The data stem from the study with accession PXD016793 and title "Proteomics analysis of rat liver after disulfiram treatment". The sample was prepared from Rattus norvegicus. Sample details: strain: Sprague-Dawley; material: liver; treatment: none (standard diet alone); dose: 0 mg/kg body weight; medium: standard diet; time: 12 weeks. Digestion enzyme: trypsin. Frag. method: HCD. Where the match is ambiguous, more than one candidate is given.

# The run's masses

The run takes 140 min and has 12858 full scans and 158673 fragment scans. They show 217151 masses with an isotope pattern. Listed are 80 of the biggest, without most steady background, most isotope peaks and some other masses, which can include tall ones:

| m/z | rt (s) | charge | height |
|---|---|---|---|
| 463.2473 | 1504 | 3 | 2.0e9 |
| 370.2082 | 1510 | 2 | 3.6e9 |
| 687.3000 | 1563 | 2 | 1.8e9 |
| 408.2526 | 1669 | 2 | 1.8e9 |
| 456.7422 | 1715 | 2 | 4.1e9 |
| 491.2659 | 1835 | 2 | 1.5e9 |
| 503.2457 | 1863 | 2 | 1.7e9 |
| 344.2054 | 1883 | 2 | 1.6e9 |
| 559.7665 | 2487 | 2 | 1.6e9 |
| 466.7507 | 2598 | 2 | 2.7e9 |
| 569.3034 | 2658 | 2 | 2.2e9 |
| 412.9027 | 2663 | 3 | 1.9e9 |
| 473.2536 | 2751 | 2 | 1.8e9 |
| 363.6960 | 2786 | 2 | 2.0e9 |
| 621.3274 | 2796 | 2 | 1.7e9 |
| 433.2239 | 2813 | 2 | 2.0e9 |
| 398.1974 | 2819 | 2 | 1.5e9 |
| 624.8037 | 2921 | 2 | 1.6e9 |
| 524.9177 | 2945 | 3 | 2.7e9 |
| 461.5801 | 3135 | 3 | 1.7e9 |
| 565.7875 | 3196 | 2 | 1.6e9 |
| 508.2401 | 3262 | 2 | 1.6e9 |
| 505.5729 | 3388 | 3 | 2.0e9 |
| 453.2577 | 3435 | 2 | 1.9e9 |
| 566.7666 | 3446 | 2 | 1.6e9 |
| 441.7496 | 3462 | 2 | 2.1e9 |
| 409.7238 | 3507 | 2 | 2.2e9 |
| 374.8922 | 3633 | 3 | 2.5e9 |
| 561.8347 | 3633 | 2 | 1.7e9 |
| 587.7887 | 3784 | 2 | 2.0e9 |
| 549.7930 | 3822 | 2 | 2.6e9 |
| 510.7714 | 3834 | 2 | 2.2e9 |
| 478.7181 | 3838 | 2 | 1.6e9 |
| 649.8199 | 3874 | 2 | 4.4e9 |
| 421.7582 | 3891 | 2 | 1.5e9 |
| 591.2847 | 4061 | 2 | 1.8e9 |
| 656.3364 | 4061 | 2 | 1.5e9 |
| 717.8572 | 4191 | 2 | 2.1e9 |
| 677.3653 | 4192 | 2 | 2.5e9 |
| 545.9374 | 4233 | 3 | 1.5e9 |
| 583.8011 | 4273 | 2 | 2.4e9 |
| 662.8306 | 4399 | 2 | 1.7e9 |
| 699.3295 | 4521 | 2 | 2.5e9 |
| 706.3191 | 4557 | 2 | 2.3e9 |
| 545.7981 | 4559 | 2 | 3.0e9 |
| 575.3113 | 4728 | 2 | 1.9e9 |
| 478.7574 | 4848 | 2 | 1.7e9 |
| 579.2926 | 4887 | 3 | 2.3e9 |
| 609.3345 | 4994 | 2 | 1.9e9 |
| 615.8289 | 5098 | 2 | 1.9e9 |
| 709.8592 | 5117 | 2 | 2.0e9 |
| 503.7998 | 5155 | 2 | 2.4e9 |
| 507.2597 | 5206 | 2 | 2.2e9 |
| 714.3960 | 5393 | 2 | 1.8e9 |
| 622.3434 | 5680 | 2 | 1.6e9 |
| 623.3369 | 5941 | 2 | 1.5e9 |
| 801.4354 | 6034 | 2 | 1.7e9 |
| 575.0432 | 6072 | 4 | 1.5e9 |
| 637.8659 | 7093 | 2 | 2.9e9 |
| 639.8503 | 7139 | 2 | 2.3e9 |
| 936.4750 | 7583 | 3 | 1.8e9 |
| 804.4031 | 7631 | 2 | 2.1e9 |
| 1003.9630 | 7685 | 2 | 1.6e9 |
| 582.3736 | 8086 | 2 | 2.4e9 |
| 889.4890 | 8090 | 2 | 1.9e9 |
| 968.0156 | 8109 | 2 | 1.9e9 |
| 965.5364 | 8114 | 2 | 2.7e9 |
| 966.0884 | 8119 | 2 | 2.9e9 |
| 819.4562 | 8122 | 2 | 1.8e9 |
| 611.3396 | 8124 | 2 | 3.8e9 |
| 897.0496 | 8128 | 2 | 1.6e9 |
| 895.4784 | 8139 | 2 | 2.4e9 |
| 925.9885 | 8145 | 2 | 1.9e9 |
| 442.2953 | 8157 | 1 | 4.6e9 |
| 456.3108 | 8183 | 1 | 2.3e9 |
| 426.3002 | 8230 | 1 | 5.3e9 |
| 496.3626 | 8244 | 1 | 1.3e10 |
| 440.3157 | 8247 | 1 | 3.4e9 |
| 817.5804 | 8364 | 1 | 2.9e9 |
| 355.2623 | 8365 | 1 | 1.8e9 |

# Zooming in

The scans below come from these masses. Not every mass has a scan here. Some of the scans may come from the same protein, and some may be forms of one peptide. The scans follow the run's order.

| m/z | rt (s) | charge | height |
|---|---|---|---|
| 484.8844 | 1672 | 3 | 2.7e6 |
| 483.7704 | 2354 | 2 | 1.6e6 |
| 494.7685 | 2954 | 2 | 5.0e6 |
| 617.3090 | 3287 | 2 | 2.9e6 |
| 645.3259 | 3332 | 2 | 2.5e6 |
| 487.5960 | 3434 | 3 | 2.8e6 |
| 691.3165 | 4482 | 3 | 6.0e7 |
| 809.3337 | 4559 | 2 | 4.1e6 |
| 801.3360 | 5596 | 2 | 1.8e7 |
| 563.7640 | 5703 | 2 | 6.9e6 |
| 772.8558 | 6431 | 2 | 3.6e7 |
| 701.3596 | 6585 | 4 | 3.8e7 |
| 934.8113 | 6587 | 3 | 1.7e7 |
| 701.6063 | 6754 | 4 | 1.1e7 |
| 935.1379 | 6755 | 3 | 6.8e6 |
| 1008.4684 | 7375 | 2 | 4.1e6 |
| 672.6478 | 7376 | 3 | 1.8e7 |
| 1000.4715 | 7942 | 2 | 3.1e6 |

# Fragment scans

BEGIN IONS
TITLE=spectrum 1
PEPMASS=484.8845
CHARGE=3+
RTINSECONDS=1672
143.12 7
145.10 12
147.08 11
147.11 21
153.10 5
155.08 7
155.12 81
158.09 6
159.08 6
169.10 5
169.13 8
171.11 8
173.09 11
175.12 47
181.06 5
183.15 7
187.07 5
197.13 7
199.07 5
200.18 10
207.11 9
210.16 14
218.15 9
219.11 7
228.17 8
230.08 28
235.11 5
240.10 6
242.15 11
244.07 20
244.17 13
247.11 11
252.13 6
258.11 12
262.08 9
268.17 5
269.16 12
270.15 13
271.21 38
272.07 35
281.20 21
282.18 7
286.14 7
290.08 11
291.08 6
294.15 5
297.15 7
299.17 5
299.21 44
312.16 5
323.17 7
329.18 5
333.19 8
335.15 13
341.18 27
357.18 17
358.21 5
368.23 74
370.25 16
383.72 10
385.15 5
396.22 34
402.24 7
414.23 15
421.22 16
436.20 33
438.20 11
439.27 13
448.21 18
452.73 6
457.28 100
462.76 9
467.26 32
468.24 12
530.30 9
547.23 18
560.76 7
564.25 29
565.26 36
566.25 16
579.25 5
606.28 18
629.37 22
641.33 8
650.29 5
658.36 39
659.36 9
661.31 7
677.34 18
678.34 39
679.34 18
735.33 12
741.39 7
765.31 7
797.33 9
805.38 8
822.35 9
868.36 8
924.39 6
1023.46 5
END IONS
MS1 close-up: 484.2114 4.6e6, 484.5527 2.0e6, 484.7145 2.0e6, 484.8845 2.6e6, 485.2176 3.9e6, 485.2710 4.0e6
Possible sequences:
1) ATEQEKDAMDSAR with an M+1 precursor, fair, 80%
From: Ecm29 proteasome adaptor and scaffold (Ecpas, A0A8I6A123), if the peptide is right
Matched peaks: {"175.12": "y1", "333.19": "y3", "448.21": "y4", "579.25": "y5", "650.29": "y6", "765.31": "y7", "173.09": "b2", "158.09": "y1-NH3", "155.08": "b2-H2O", "145.10": "a2"}

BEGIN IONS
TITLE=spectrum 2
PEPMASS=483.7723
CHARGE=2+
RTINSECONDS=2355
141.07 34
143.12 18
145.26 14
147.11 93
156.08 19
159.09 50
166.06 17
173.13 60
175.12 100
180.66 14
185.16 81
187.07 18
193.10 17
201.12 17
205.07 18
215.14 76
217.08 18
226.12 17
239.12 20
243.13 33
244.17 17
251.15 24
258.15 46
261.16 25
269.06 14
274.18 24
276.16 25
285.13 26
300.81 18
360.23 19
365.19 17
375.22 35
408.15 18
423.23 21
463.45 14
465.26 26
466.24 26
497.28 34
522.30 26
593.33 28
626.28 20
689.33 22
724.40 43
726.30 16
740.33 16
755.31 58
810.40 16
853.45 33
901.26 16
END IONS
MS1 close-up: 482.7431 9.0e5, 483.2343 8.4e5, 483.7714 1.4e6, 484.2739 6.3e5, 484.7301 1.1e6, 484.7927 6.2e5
Possible sequences:
1) IENIHVGGK, firm, 99%
From: AP-3 complex subunit beta (Ap3b1, A0ABK0LIE5)
Matched peaks: {"147.11": "y1", "261.16": "y3", "360.23": "y4", "497.28": "y5", "724.40": "y7", "853.45": "y8", "243.13": "b2", "593.33": "y6-NH3", "215.14": "a2", "365.19": "internal NIH"}

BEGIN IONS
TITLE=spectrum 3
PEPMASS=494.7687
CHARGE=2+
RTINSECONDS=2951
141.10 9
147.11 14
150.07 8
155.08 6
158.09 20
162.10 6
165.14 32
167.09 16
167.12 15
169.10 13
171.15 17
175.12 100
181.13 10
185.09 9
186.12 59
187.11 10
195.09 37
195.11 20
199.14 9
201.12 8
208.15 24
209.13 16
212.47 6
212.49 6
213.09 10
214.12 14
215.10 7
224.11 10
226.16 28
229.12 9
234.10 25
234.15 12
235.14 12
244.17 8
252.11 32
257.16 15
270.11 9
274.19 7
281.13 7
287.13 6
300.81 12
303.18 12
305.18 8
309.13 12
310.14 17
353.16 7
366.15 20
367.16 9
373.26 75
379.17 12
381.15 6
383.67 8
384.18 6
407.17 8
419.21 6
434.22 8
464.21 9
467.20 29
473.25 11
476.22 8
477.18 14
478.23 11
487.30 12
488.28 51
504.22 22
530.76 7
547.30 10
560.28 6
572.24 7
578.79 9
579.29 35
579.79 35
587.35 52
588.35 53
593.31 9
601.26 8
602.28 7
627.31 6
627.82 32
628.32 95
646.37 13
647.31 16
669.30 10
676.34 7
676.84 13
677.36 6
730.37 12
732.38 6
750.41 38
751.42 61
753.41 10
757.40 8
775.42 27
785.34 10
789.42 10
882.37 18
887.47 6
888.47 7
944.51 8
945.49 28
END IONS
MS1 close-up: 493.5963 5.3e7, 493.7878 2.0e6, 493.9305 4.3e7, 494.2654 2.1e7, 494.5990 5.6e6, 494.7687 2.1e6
Possible sequences:
1) NVEVIESAK, good, 90%
From: AP-3 complex subunit beta (Ap3b1, A0ABK0LIE5)
Matched peaks: {"147.11": "y1", "305.18": "y3", "434.22": "y4", "646.37": "y6", "775.42": "y7", "214.12": "b2", "201.12": "y2-NH3", "757.40": "y7-H2O", "186.12": "a2"}
Probable second peptide in the scan: KPPPDGHYVDVVR (3+, m/z 493.60): y1 175.12, b2 226.16, y2 274.19, y3 373.26, y4 488.28, y5 587.35, y6 750.41, y7 887.47

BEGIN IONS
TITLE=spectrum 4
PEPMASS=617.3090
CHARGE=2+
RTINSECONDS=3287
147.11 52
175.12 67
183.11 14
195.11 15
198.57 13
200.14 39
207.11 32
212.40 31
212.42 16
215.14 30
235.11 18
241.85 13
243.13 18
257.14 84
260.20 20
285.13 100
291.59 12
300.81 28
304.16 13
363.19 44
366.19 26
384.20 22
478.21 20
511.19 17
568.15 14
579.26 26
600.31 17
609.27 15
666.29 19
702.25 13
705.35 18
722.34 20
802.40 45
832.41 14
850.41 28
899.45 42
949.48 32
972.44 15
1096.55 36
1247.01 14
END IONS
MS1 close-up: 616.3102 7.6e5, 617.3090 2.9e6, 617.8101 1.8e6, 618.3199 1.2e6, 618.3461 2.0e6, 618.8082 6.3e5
Possible sequences:
1) HFVALSTN(deam)TDK, firm, 99%
From: Glucose-6-phosphate isomerase (Gpi, Q6P6V0)
Matched peaks: {"147.11": "y1", "363.19": "y3", "478.21": "y4", "579.26": "y5", "666.29": "y6", "850.41": "y8", "949.48": "y9", "1096.55": "y10", "285.13": "b2", "384.20": "b3", "832.41": "y8-H2O", "366.19": "b3-H2O", "257.14": "a2"}

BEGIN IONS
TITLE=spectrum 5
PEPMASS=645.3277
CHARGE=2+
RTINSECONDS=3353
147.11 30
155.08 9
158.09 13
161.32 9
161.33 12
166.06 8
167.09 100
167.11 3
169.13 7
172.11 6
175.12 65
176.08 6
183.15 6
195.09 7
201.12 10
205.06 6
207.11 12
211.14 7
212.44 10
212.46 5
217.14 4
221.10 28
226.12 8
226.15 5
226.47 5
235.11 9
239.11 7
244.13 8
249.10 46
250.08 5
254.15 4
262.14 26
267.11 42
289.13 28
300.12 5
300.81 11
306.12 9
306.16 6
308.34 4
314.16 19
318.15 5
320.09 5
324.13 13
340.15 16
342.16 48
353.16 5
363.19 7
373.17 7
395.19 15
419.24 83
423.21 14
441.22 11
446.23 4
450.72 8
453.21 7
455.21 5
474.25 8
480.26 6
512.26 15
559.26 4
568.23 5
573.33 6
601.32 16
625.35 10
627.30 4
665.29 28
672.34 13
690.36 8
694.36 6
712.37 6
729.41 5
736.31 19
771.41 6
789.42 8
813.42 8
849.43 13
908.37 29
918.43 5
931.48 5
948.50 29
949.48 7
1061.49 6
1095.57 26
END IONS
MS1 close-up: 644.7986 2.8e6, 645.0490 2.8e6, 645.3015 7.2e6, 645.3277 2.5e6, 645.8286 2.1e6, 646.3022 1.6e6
Possible sequences:
1) H(cam)FVALSTNTDK, good, 85%
2) (cam)-HFVALSTNTDK, speculative, 5%
From: Glucose-6-phosphate isomerase (Gpi, Q6P6V0)
Matched peaks (top candidate): {"147.11": "y1", "262.14": "y2", "363.19": "y3", "849.43": "y8", "948.50": "y9", "1095.57": "y10", "342.16": "b2", "441.22": "b3", "512.26": "b4", "625.35": "b5", "712.37": "b6", "813.42": "b7", "244.13": "y2-H2O", "931.48": "y9-NH3", "423.21": "b3-H2O", "694.36": "b6-H2O", "167.09": "a1", "314.16": "a2"}

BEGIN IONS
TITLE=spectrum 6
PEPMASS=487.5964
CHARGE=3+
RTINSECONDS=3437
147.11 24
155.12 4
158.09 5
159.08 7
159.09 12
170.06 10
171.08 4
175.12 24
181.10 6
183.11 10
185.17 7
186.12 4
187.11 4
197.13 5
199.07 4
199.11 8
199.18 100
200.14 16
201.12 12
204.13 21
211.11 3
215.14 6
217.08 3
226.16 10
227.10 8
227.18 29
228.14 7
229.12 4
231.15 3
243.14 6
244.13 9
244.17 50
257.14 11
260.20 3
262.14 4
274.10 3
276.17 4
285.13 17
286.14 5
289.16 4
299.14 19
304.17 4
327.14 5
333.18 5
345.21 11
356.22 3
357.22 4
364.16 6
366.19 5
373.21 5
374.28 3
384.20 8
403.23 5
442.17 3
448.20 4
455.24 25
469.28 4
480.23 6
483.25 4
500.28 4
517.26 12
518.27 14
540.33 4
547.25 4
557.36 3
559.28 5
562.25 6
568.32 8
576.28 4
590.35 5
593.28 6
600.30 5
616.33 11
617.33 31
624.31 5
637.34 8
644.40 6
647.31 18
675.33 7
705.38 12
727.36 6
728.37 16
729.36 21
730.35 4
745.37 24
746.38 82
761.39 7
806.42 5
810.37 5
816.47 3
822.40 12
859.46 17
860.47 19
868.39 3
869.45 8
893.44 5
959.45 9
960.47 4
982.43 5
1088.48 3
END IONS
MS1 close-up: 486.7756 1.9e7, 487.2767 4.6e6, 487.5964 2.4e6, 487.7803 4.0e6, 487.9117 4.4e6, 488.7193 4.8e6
Against scan 4, the neutral mass is about 227.16 Da heavier. The peaks in common include scan 4's b2, b3 and y1. Moved by the same mass: that scan's y3 to 590.35 (y5 here), y4 to 705.38 (y6 here), y5 to 806.42 (y7 here).
Possible sequences:
1) HFVALSTN(deam)TDKVK, good, 90%
From: Glucose-6-phosphate isomerase (Gpi, Q6P6V0)
Matched peaks: {"147.11": "y1", "374.28": "y3", "590.35": "y5", "705.38": "y6", "806.42": "y7", "285.13": "b2", "384.20": "b3", "455.24": "b4", "568.32": "b5", "366.19": "b3-H2O", "637.34": "b6-H2O", "257.14": "a2", "540.33": "a5"}

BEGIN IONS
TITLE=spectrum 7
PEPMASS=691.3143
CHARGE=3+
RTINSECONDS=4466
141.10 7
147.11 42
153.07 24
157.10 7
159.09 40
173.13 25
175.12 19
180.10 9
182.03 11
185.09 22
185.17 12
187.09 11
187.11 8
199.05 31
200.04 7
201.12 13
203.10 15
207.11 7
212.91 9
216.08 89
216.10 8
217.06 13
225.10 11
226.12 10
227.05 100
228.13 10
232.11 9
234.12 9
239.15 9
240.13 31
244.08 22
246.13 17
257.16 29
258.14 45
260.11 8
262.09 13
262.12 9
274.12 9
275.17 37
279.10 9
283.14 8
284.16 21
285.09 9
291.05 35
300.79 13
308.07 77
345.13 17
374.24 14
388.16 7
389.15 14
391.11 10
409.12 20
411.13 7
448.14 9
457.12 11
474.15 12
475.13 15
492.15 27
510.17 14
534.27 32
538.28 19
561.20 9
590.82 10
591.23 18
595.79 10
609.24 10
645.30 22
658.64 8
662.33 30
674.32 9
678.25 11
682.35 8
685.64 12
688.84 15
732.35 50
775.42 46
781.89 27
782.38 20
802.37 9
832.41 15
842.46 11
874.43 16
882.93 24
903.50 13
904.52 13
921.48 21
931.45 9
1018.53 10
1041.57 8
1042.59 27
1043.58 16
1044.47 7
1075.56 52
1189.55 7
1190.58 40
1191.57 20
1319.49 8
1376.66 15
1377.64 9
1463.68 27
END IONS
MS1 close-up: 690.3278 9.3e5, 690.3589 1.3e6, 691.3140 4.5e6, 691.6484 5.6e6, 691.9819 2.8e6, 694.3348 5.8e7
Possible sequences:
1) C(cam)M(ox)TTVSWDGDKLQC(cam)VQK, firm, 99%
From: Retinol-binding protein 1 (Rbp1, P02696)
Matched peaks: {"147.11": "y1", "275.17": "y2", "374.24": "y3", "534.27": "y4", "662.33": "y5", "775.42": "y6", "903.50": "y7", "1018.53": "y8", "1075.56": "y9", "538.28": "y9 2+", "1190.58": "y10", "595.79": "y10 2+", "1376.66": "y11", "688.84": "y11 2+", "1463.68": "y12", "732.35": "y12 2+", "781.89": "y13 2+", "832.41": "y14 2+", "882.93": "y15 2+", "308.07": "b2", "409.12": "b3", "510.17": "b4", "609.24": "b5", "257.16": "y2-H2O", "258.14": "y2-NH3", "645.30": "y5-NH3", "874.43": "y15-NH3 2+", "244.08": "b2-CH4SO", "345.13": "b3-CH4SO", "391.11": "b3-H2O", "492.15": "b4-H2O", "591.23": "b5-H2O", "678.25": "b6-H2O", "685.64": "prec-NH3 3+", "173.13": "internal TV-CO", "185.09": "internal TT-H2O", "187.11": "internal VS", "201.12": "internal TV", "203.10": "internal TT", "228.13": "internal VQ", "232.11": "internal C(cam)V-CO", "246.13": "internal SW-CO", "260.11": "internal C(cam)V", "274.12": "internal SW", "388.16": "internal QC(cam)V", "389.15": "internal SWD", "159.09": "imm W"}

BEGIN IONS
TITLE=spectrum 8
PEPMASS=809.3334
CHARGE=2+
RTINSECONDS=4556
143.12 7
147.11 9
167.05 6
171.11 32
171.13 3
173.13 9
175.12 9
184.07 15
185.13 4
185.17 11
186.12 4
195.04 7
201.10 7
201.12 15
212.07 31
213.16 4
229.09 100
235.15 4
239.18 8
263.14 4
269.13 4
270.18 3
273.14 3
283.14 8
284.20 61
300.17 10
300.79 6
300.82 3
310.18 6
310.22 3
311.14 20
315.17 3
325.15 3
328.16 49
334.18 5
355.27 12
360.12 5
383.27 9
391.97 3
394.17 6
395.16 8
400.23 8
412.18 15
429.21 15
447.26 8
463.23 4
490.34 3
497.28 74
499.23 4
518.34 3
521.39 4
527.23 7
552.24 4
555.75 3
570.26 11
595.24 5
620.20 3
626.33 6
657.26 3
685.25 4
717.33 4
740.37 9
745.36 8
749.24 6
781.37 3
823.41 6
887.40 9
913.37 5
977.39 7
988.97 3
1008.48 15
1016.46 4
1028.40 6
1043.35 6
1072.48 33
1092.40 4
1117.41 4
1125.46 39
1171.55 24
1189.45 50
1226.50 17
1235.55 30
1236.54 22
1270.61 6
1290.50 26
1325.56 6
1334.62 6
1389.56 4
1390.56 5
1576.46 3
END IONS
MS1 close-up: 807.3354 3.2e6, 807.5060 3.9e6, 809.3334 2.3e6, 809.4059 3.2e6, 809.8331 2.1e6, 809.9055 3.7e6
Possible sequences:
1) NNVTPDM(ox)MEEMYK, tentative, 50%
2) NNVTPDMM(ox)EEMYK, tentative, 50%
From: Large ribosomal subunit protein uL18 (Rpl5, P09895)
Matched peaks (top candidate): {"147.11": "y1", "310.18": "y2", "570.26": "y4", "977.39": "y7", "1092.40": "y8", "1189.45": "y9", "595.24": "y9 2+", "1290.50": "y10", "1389.56": "y11", "229.09": "b2", "328.16": "b3", "429.21": "b4", "552.24": "y4-H2O", "913.37": "y7-CH4SO", "1125.46": "y9-CH4SO", "1226.50": "y10-CH4SO", "212.07": "b2-NH3", "311.14": "b3-NH3", "412.18": "b4-NH3", "201.10": "a2", "300.17": "a3", "315.17": "internal NVT", "360.12": "internal PDM(ox)", "620.20": "internal PDM(ox)ME", "749.24": "internal PDM(ox)MEE", "1390.56": "y11 M+1"}
Probable second peptide in the scan: VALVYGQM(ox)NEPPGAR (2+, m/z 809.41): b2 171.11, y1 175.12, b3 284.20, b4 383.27, y4 400.23, y5 497.28, y6 626.33, y7 740.37, y8 887.40, y10 1072.48, y11 1235.55, y12 1334.62

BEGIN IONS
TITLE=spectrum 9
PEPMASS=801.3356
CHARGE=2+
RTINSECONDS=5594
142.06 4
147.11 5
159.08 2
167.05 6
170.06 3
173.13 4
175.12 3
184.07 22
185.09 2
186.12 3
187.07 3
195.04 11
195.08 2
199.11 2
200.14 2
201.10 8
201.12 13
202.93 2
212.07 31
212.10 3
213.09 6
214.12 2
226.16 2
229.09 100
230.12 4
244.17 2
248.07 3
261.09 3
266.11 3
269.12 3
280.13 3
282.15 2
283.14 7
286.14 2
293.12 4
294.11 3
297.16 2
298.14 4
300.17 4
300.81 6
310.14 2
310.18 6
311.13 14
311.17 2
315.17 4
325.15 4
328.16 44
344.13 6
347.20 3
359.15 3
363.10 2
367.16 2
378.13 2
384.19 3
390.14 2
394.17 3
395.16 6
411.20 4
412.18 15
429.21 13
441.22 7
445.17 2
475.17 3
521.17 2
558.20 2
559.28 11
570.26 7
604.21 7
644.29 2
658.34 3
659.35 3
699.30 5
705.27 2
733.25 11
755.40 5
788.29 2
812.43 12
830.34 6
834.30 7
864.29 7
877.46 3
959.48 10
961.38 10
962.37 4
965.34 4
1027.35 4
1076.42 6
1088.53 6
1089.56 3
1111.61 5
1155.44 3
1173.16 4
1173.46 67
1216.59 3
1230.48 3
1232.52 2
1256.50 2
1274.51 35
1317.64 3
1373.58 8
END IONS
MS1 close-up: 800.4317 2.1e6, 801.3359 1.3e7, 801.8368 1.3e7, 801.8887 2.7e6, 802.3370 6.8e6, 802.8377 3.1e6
Possible sequences:
1) NNVTPDMMEEMYK, firm, 99%
From: Large ribosomal subunit protein uL18 (Rpl5, P09895)
Matched peaks: {"147.11": "y1", "310.18": "y2", "441.22": "y3", "570.26": "y4", "699.30": "y5", "830.34": "y6", "961.38": "y7", "1076.42": "y8", "1173.46": "y9", "1274.51": "y10", "1373.58": "y11", "229.09": "b2", "328.16": "b3", "429.21": "b4", "1155.44": "y9-H2O", "1256.50": "y10-H2O", "212.07": "b2-NH3", "311.13": "b3-NH3", "411.20": "b4-H2O", "412.18": "b4-NH3", "201.10": "a2", "300.17": "a3", "173.13": "internal VT-CO", "185.09": "internal PD-CO", "186.12": "internal NV-CO", "199.11": "internal TP", "201.12": "internal VT", "213.09": "internal PD", "214.12": "internal NV", "261.09": "internal ME", "297.16": "internal NVT-H2O", "315.17": "internal NVT", "344.13": "internal PDM", "445.17": "internal TPDM", "521.17": "internal MMEE", "604.21": "internal PDMME", "733.25": "internal PDMMEE"}

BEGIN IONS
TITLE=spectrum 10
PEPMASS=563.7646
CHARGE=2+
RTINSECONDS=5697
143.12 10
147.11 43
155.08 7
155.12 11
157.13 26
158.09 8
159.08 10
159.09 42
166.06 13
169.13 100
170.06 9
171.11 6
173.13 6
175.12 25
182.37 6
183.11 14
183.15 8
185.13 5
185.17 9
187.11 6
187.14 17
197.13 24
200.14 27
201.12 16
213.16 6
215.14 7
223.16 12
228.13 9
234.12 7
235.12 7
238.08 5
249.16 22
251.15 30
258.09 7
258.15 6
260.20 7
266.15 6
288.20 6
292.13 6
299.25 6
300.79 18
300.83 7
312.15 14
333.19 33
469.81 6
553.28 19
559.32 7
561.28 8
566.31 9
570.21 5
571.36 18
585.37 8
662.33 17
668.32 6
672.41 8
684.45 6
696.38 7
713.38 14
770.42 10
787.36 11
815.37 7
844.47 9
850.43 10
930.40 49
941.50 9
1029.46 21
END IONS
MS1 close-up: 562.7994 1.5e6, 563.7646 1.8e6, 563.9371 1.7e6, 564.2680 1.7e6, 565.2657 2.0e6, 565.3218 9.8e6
Possible sequences:
1) PVDFN(deam)GYWK, firm, 98%
From: Retinol-binding protein 1 (Rbp1, P02696)
Matched peaks: {"147.11": "y1", "333.19": "y2", "553.28": "y4", "815.37": "y6", "930.40": "y7", "1029.46": "y8", "197.13": "b2", "312.15": "b3", "169.13": "a2", "159.09": "imm W"}

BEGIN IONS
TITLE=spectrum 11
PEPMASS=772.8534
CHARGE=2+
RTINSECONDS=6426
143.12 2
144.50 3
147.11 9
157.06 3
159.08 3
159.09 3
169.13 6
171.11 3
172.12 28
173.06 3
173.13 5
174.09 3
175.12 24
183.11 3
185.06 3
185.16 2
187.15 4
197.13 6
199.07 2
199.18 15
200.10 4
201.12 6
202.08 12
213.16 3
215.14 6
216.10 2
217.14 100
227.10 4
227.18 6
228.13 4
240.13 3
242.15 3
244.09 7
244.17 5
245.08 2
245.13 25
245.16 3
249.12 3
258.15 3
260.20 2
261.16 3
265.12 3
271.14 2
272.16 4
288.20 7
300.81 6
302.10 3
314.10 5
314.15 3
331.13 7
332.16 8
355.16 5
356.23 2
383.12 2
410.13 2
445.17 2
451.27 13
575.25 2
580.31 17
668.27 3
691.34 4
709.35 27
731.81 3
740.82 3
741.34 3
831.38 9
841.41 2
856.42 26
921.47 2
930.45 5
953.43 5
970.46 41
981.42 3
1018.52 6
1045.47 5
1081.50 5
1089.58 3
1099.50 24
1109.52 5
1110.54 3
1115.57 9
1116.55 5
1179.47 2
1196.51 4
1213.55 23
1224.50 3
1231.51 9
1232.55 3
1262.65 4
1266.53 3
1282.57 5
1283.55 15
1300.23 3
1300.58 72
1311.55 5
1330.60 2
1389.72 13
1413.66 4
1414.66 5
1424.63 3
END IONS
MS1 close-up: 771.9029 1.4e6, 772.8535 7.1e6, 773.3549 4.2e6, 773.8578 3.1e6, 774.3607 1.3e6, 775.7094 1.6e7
Possible sequences:
1) MLSNENFEEYLR, firm, 99%
From: Retinol-binding protein 1 (Rbp1, P02696)
Matched peaks: {"175.12": "y1", "288.20": "y2", "451.27": "y3", "580.31": "y4", "709.35": "y5", "856.42": "y6", "970.46": "y7", "1099.50": "y8", "1213.55": "y9", "1300.58": "y10", "1413.66": "y11", "245.13": "b2", "332.16": "b3", "575.25": "b5", "691.34": "y5-H2O", "953.43": "y7-NH3", "1081.50": "y8-H2O", "1282.57": "y10-H2O", "1283.55": "y10-NH3", "314.15": "b3-H2O", "217.14": "a2", "173.13": "internal LS-CO", "174.09": "internal SN-CO", "183.11": "internal LS-H2O", "201.12": "internal LS", "202.08": "internal SN", "216.10": "internal NE-CO", "244.09": "internal NE", "331.13": "internal SNE", "445.17": "internal SNEN", "1414.66": "y11 M+1"}

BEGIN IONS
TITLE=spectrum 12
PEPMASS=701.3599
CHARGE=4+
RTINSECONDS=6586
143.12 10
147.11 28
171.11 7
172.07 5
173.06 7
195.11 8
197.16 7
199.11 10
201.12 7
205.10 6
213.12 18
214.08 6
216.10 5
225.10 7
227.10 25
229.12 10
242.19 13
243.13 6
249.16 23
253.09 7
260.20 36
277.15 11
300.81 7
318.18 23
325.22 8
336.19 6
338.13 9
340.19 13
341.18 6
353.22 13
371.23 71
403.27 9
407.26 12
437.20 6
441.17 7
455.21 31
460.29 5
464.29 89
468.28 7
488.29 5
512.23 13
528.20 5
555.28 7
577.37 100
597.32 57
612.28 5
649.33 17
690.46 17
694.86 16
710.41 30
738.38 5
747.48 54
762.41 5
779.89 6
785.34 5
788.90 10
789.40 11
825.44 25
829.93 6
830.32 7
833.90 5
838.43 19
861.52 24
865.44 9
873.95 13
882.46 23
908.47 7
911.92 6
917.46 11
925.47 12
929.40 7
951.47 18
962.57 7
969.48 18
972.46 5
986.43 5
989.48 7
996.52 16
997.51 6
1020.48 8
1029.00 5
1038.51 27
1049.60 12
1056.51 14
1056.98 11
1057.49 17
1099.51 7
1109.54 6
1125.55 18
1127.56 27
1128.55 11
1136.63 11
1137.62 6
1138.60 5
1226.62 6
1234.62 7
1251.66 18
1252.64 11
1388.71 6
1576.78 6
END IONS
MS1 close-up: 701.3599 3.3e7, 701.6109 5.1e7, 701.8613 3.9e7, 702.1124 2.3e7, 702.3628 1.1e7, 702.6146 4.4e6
Possible sequences:
1) KIEPELDGSSAVTSHDSSTNGLIGFIK, firm, 99%
From: Glucose-6-phosphate isomerase (Gpi, Q6P6V0)
Matched peaks: {"147.11": "y1", "260.20": "y2", "407.26": "y3", "464.29": "y4", "577.37": "y5", "690.46": "y6", "747.48": "y7", "861.52": "y8", "962.57": "y9", "1049.60": "y10", "1136.63": "y11", "1251.66": "y12", "1388.71": "y13", "694.86": "y13 2+", "738.38": "y14 2+", "1576.78": "y15", "788.90": "y15 2+", "838.43": "y16 2+", "873.95": "y17 2+", "917.46": "y18 2+", "989.48": "y20 2+", "242.19": "b2", "371.23": "b3", "468.28": "b4", "597.32": "b5", "710.41": "b6", "825.44": "b7", "882.46": "b8", "969.48": "b9", "1056.51": "b10", "1127.56": "b11", "1226.62": "b12", "833.90": "b16 2+", "1056.98": "b21 2+", "1234.62": "y12-NH3", "779.89": "y15-H2O 2+", "829.93": "y16-NH3 2+", "908.47": "y18-H2O 2+", "353.22": "b3-H2O", "865.44": "b8-NH3", "951.47": "b9-H2O", "1038.51": "b10-H2O", "1109.54": "b11-H2O", "555.28": "b11-H2O 2+", "911.92": "b18-H2O 2+", "143.12": "internal AV-CO", "171.11": "internal AV", "172.07": "internal NG", "173.06": "internal DG", "199.11": "internal EP-CO", "201.12": "internal VT", "205.10": "internal GF", "216.10": "internal TN", "225.10": "internal SH", "227.10": "internal EP", "229.12": "internal LD", "243.13": "internal IE", "253.09": "internal HD", "318.18": "internal IGF", "340.19": "internal IEP", "441.17": "internal TSHD", "455.21": "internal PELD", "512.23": "internal PELDG", "789.40": "y15 2+ M+1", "1057.49": "b21 2+ M+1"}

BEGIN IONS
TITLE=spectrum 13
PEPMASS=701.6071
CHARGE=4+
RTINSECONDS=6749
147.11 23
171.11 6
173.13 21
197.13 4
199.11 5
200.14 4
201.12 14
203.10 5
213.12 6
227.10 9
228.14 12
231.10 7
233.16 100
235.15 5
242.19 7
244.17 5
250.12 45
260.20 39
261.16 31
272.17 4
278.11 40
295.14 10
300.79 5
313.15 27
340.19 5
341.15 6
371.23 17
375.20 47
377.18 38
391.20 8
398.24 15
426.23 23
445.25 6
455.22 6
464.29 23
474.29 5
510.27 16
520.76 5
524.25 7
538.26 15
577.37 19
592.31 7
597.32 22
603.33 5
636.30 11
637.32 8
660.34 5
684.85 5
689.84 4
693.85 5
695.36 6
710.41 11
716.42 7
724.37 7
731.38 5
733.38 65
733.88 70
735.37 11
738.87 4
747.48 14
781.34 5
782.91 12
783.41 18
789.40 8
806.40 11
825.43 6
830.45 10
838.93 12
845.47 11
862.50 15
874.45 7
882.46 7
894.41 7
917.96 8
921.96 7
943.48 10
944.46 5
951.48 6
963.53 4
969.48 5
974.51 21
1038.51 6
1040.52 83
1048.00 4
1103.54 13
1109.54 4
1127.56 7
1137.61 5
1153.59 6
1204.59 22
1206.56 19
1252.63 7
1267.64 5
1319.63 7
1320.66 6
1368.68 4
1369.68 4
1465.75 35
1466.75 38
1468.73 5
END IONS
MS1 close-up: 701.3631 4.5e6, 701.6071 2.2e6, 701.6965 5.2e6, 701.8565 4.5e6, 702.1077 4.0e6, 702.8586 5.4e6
Against scan 12, this peptide measures about 0.99 Da heavier. Recurring here: scan 12's b8, b9, b11, y1, y2, y4, y5 and y7. Shifted by that mass, divided by the ion's charge: scan 12's y8 to 862.50, y11 to 1137.61, y12 to 1252.63, y13 2+ to 695.36, y14 2+ to 738.87.
Possible sequences:
1) KIEPELDGSSAVTSHDSSTN(deam)GLIGFIK, firm, 99%
From: Glucose-6-phosphate isomerase (Gpi, Q6P6V0)
Matched peaks: {"147.11": "y1", "260.20": "y2", "464.29": "y4", "577.37": "y5", "747.48": "y7", "862.50": "y8", "1137.61": "y11", "1252.63": "y12", "695.36": "y13 2+", "738.87": "y14 2+", "789.40": "y15 2+", "838.93": "y16 2+", "874.45": "y17 2+", "917.96": "y18 2+", "660.34": "y20 3+", "242.19": "b2", "371.23": "b3", "597.32": "b5", "710.41": "b6", "825.43": "b7", "882.46": "b8", "969.48": "b9", "1127.56": "b11", "845.47": "y8-NH3", "951.48": "b9-H2O", "1038.51": "b10-H2O", "1109.54": "b11-H2O", "1320.66": "b26-NH3 2+", "340.19": "internal IEP", "455.22": "internal PELD"}

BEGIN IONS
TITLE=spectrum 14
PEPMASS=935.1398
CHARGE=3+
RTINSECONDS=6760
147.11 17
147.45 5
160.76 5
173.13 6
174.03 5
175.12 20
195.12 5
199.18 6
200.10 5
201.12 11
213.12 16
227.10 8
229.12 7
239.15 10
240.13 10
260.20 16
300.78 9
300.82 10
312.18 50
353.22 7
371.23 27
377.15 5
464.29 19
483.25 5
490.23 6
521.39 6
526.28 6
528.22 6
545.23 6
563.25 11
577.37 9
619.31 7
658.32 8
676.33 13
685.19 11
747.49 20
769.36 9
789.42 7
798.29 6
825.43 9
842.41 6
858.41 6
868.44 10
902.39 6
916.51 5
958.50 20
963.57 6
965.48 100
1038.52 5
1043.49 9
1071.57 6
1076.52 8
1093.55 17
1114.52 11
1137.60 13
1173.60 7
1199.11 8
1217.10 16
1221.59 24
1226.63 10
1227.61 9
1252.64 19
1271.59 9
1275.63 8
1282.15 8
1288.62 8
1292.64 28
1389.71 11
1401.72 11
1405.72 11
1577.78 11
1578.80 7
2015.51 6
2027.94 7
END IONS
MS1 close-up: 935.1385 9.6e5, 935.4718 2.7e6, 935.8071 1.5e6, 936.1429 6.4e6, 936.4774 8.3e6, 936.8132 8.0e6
The same neutral mass as scan 13, in a different charge state and at about the same time. Shared peaks include that scan's b7, y1, y2, y4, y5, y7, y11 and y12.
Possible sequences:
1) KIEPELDGSSAVTSHDSSTN(deam)GLIGFIK, good, 85%
From: Glucose-6-phosphate isomerase (Gpi, Q6P6V0)
Matched peaks: {"147.11": "y1", "260.20": "y2", "464.29": "y4", "577.37": "y5", "747.49": "y7", "963.57": "y9", "1137.60": "y11", "1252.64": "y12", "1389.71": "y13", "1577.78": "y15", "1217.10": "y24 2+", "371.23": "b3", "825.43": "b7", "1226.63": "b12", "353.22": "b3-H2O", "1038.52": "b10-H2O"}

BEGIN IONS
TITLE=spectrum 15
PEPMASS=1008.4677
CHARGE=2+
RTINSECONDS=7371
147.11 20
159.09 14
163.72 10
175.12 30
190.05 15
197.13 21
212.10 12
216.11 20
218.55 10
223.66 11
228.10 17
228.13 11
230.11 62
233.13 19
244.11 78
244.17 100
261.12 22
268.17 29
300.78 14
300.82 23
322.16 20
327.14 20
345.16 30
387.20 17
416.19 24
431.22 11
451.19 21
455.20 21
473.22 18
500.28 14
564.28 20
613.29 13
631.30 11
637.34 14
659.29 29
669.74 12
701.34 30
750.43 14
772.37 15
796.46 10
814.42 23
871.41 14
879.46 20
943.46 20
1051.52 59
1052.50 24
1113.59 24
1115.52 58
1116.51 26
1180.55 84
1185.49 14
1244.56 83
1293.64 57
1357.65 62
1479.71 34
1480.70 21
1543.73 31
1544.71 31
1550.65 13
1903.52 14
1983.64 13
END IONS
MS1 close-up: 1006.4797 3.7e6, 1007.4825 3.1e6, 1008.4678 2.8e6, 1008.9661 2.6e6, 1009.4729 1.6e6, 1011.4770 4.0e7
Possible sequences:
1) GWTQWIEGDELHLEM(ox)R, firm, 99%
From: Retinol-binding protein 1 (Rbp1, P02696)
Matched peaks: {"175.12": "y1", "322.16": "y2", "451.19": "y3", "564.28": "y4", "701.34": "y5", "814.42": "y6", "943.46": "y7", "1115.52": "y9", "1244.56": "y10", "1357.65": "y11", "1543.73": "y12", "244.11": "b2", "345.16": "b3", "473.22": "b4", "659.29": "b5", "772.37": "b6", "387.20": "y3-CH4SO", "500.28": "y4-CH4SO", "637.34": "y5-CH4SO", "750.43": "y6-CH4SO", "1051.52": "y9-CH4SO", "1180.55": "y10-CH4SO", "1293.64": "y11-CH4SO", "327.14": "b3-H2O", "455.20": "b4-H2O", "1185.49": "b10-NH3", "216.11": "a2", "631.30": "a5", "212.10": "internal TQ-H2O", "230.11": "internal TQ", "416.19": "internal WTQ", "159.09": "imm W"}

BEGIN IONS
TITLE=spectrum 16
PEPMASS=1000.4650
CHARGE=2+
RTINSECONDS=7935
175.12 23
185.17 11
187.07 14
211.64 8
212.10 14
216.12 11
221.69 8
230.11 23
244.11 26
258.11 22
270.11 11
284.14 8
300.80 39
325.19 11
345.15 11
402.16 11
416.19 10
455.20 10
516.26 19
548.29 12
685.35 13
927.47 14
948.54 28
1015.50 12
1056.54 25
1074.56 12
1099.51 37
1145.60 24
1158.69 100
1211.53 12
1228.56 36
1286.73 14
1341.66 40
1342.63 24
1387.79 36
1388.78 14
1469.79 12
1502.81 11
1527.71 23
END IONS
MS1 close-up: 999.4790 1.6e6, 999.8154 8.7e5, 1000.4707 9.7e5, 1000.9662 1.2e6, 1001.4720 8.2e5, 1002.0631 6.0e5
Against scan 15, this peptide measures about 16.01 Da lighter. Shared peaks include that scan's b2, b3 and y1. Shifted by that mass: that scan's y5 to 685.35, y7 to 927.47, y9 to 1099.51, y10 to 1228.56, y11 to 1341.66.
Possible sequences:
1) GWTQWIEGDELHLEMR, good, 90%
From: Retinol-binding protein 1 (Rbp1, P02696)
Matched peaks: {"175.12": "y1", "548.29": "y4", "685.35": "y5", "927.47": "y7", "1099.51": "y9", "1228.56": "y10", "1341.66": "y11", "1527.71": "y12", "244.11": "b2", "345.15": "b3", "1211.53": "y10-NH3", "455.20": "b4-H2O", "216.12": "a2", "416.19": "internal WTQ"}

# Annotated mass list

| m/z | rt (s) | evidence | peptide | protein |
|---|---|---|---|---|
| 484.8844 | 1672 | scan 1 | ATEQEKDAMDSAR with an M+1 precursor (uncertain) | Ecpas, if the peptide is right |
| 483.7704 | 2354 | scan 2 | IENIHVGGK | Ap3b1 |
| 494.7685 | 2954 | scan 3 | NVEVIESAK | Ap3b1 |
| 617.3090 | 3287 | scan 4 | HFVALSTN(deam)TDK | Gpi |
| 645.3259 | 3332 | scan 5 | H(cam)FVALSTNTDK (site uncertain) | Gpi |
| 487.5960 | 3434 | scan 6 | HFVALSTN(deam)TDKVK | Gpi |
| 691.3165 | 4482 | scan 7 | C(cam)M(ox)TTVSWDGDKLQC(cam)VQK | Rbp1 |
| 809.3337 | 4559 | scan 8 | NNVTPDM(ox)MEEMYK (site uncertain) | Rpl5 |
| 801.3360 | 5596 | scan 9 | NNVTPDMMEEMYK | Rpl5 |
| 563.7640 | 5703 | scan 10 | PVDFN(deam)GYWK | Rbp1 |
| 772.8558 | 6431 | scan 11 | MLSNENFEEYLR | Rbp1 |
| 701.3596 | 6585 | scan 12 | KIEPELDGSSAVTSHDSSTNGLIGFIK | Gpi |
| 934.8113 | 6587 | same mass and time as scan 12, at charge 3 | KIEPELDGSSAVTSHDSSTNGLIGFIK | Gpi |
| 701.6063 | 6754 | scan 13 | KIEPELDGSSAVTSHDSSTN(deam)GLIGFIK | Gpi |
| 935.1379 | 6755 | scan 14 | KIEPELDGSSAVTSHDSSTN(deam)GLIGFIK | Gpi |
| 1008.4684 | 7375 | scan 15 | GWTQWIEGDELHLEM(ox)R | Rbp1 |
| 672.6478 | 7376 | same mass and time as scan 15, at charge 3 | GWTQWIEGDELHLEM(ox)R | Rbp1 |
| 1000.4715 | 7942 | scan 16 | GWTQWIEGDELHLEMR | Rbp1 |

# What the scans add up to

- Scans 2 and 3: 2 peptides of AP-3 complex subunit beta (Ap3b1, A0ABK0LIE5). These scans cover residues 648-656 and 916-924 of its 1099 residues.
- Scans 4, 5, 6, 12, 13 and 14: 3 peptides of Glucose-6-phosphate isomerase (Gpi, Q6P6V0). These scans cover residues 242-254 and 524-550 of its 558 residues.
- Scans 7, 10, 11, 15 and 16: 4 peptides of Retinol-binding protein 1 (Rbp1, P02696). These scans cover residues 2-22, 83-99 and 106-121 of its 135 residues.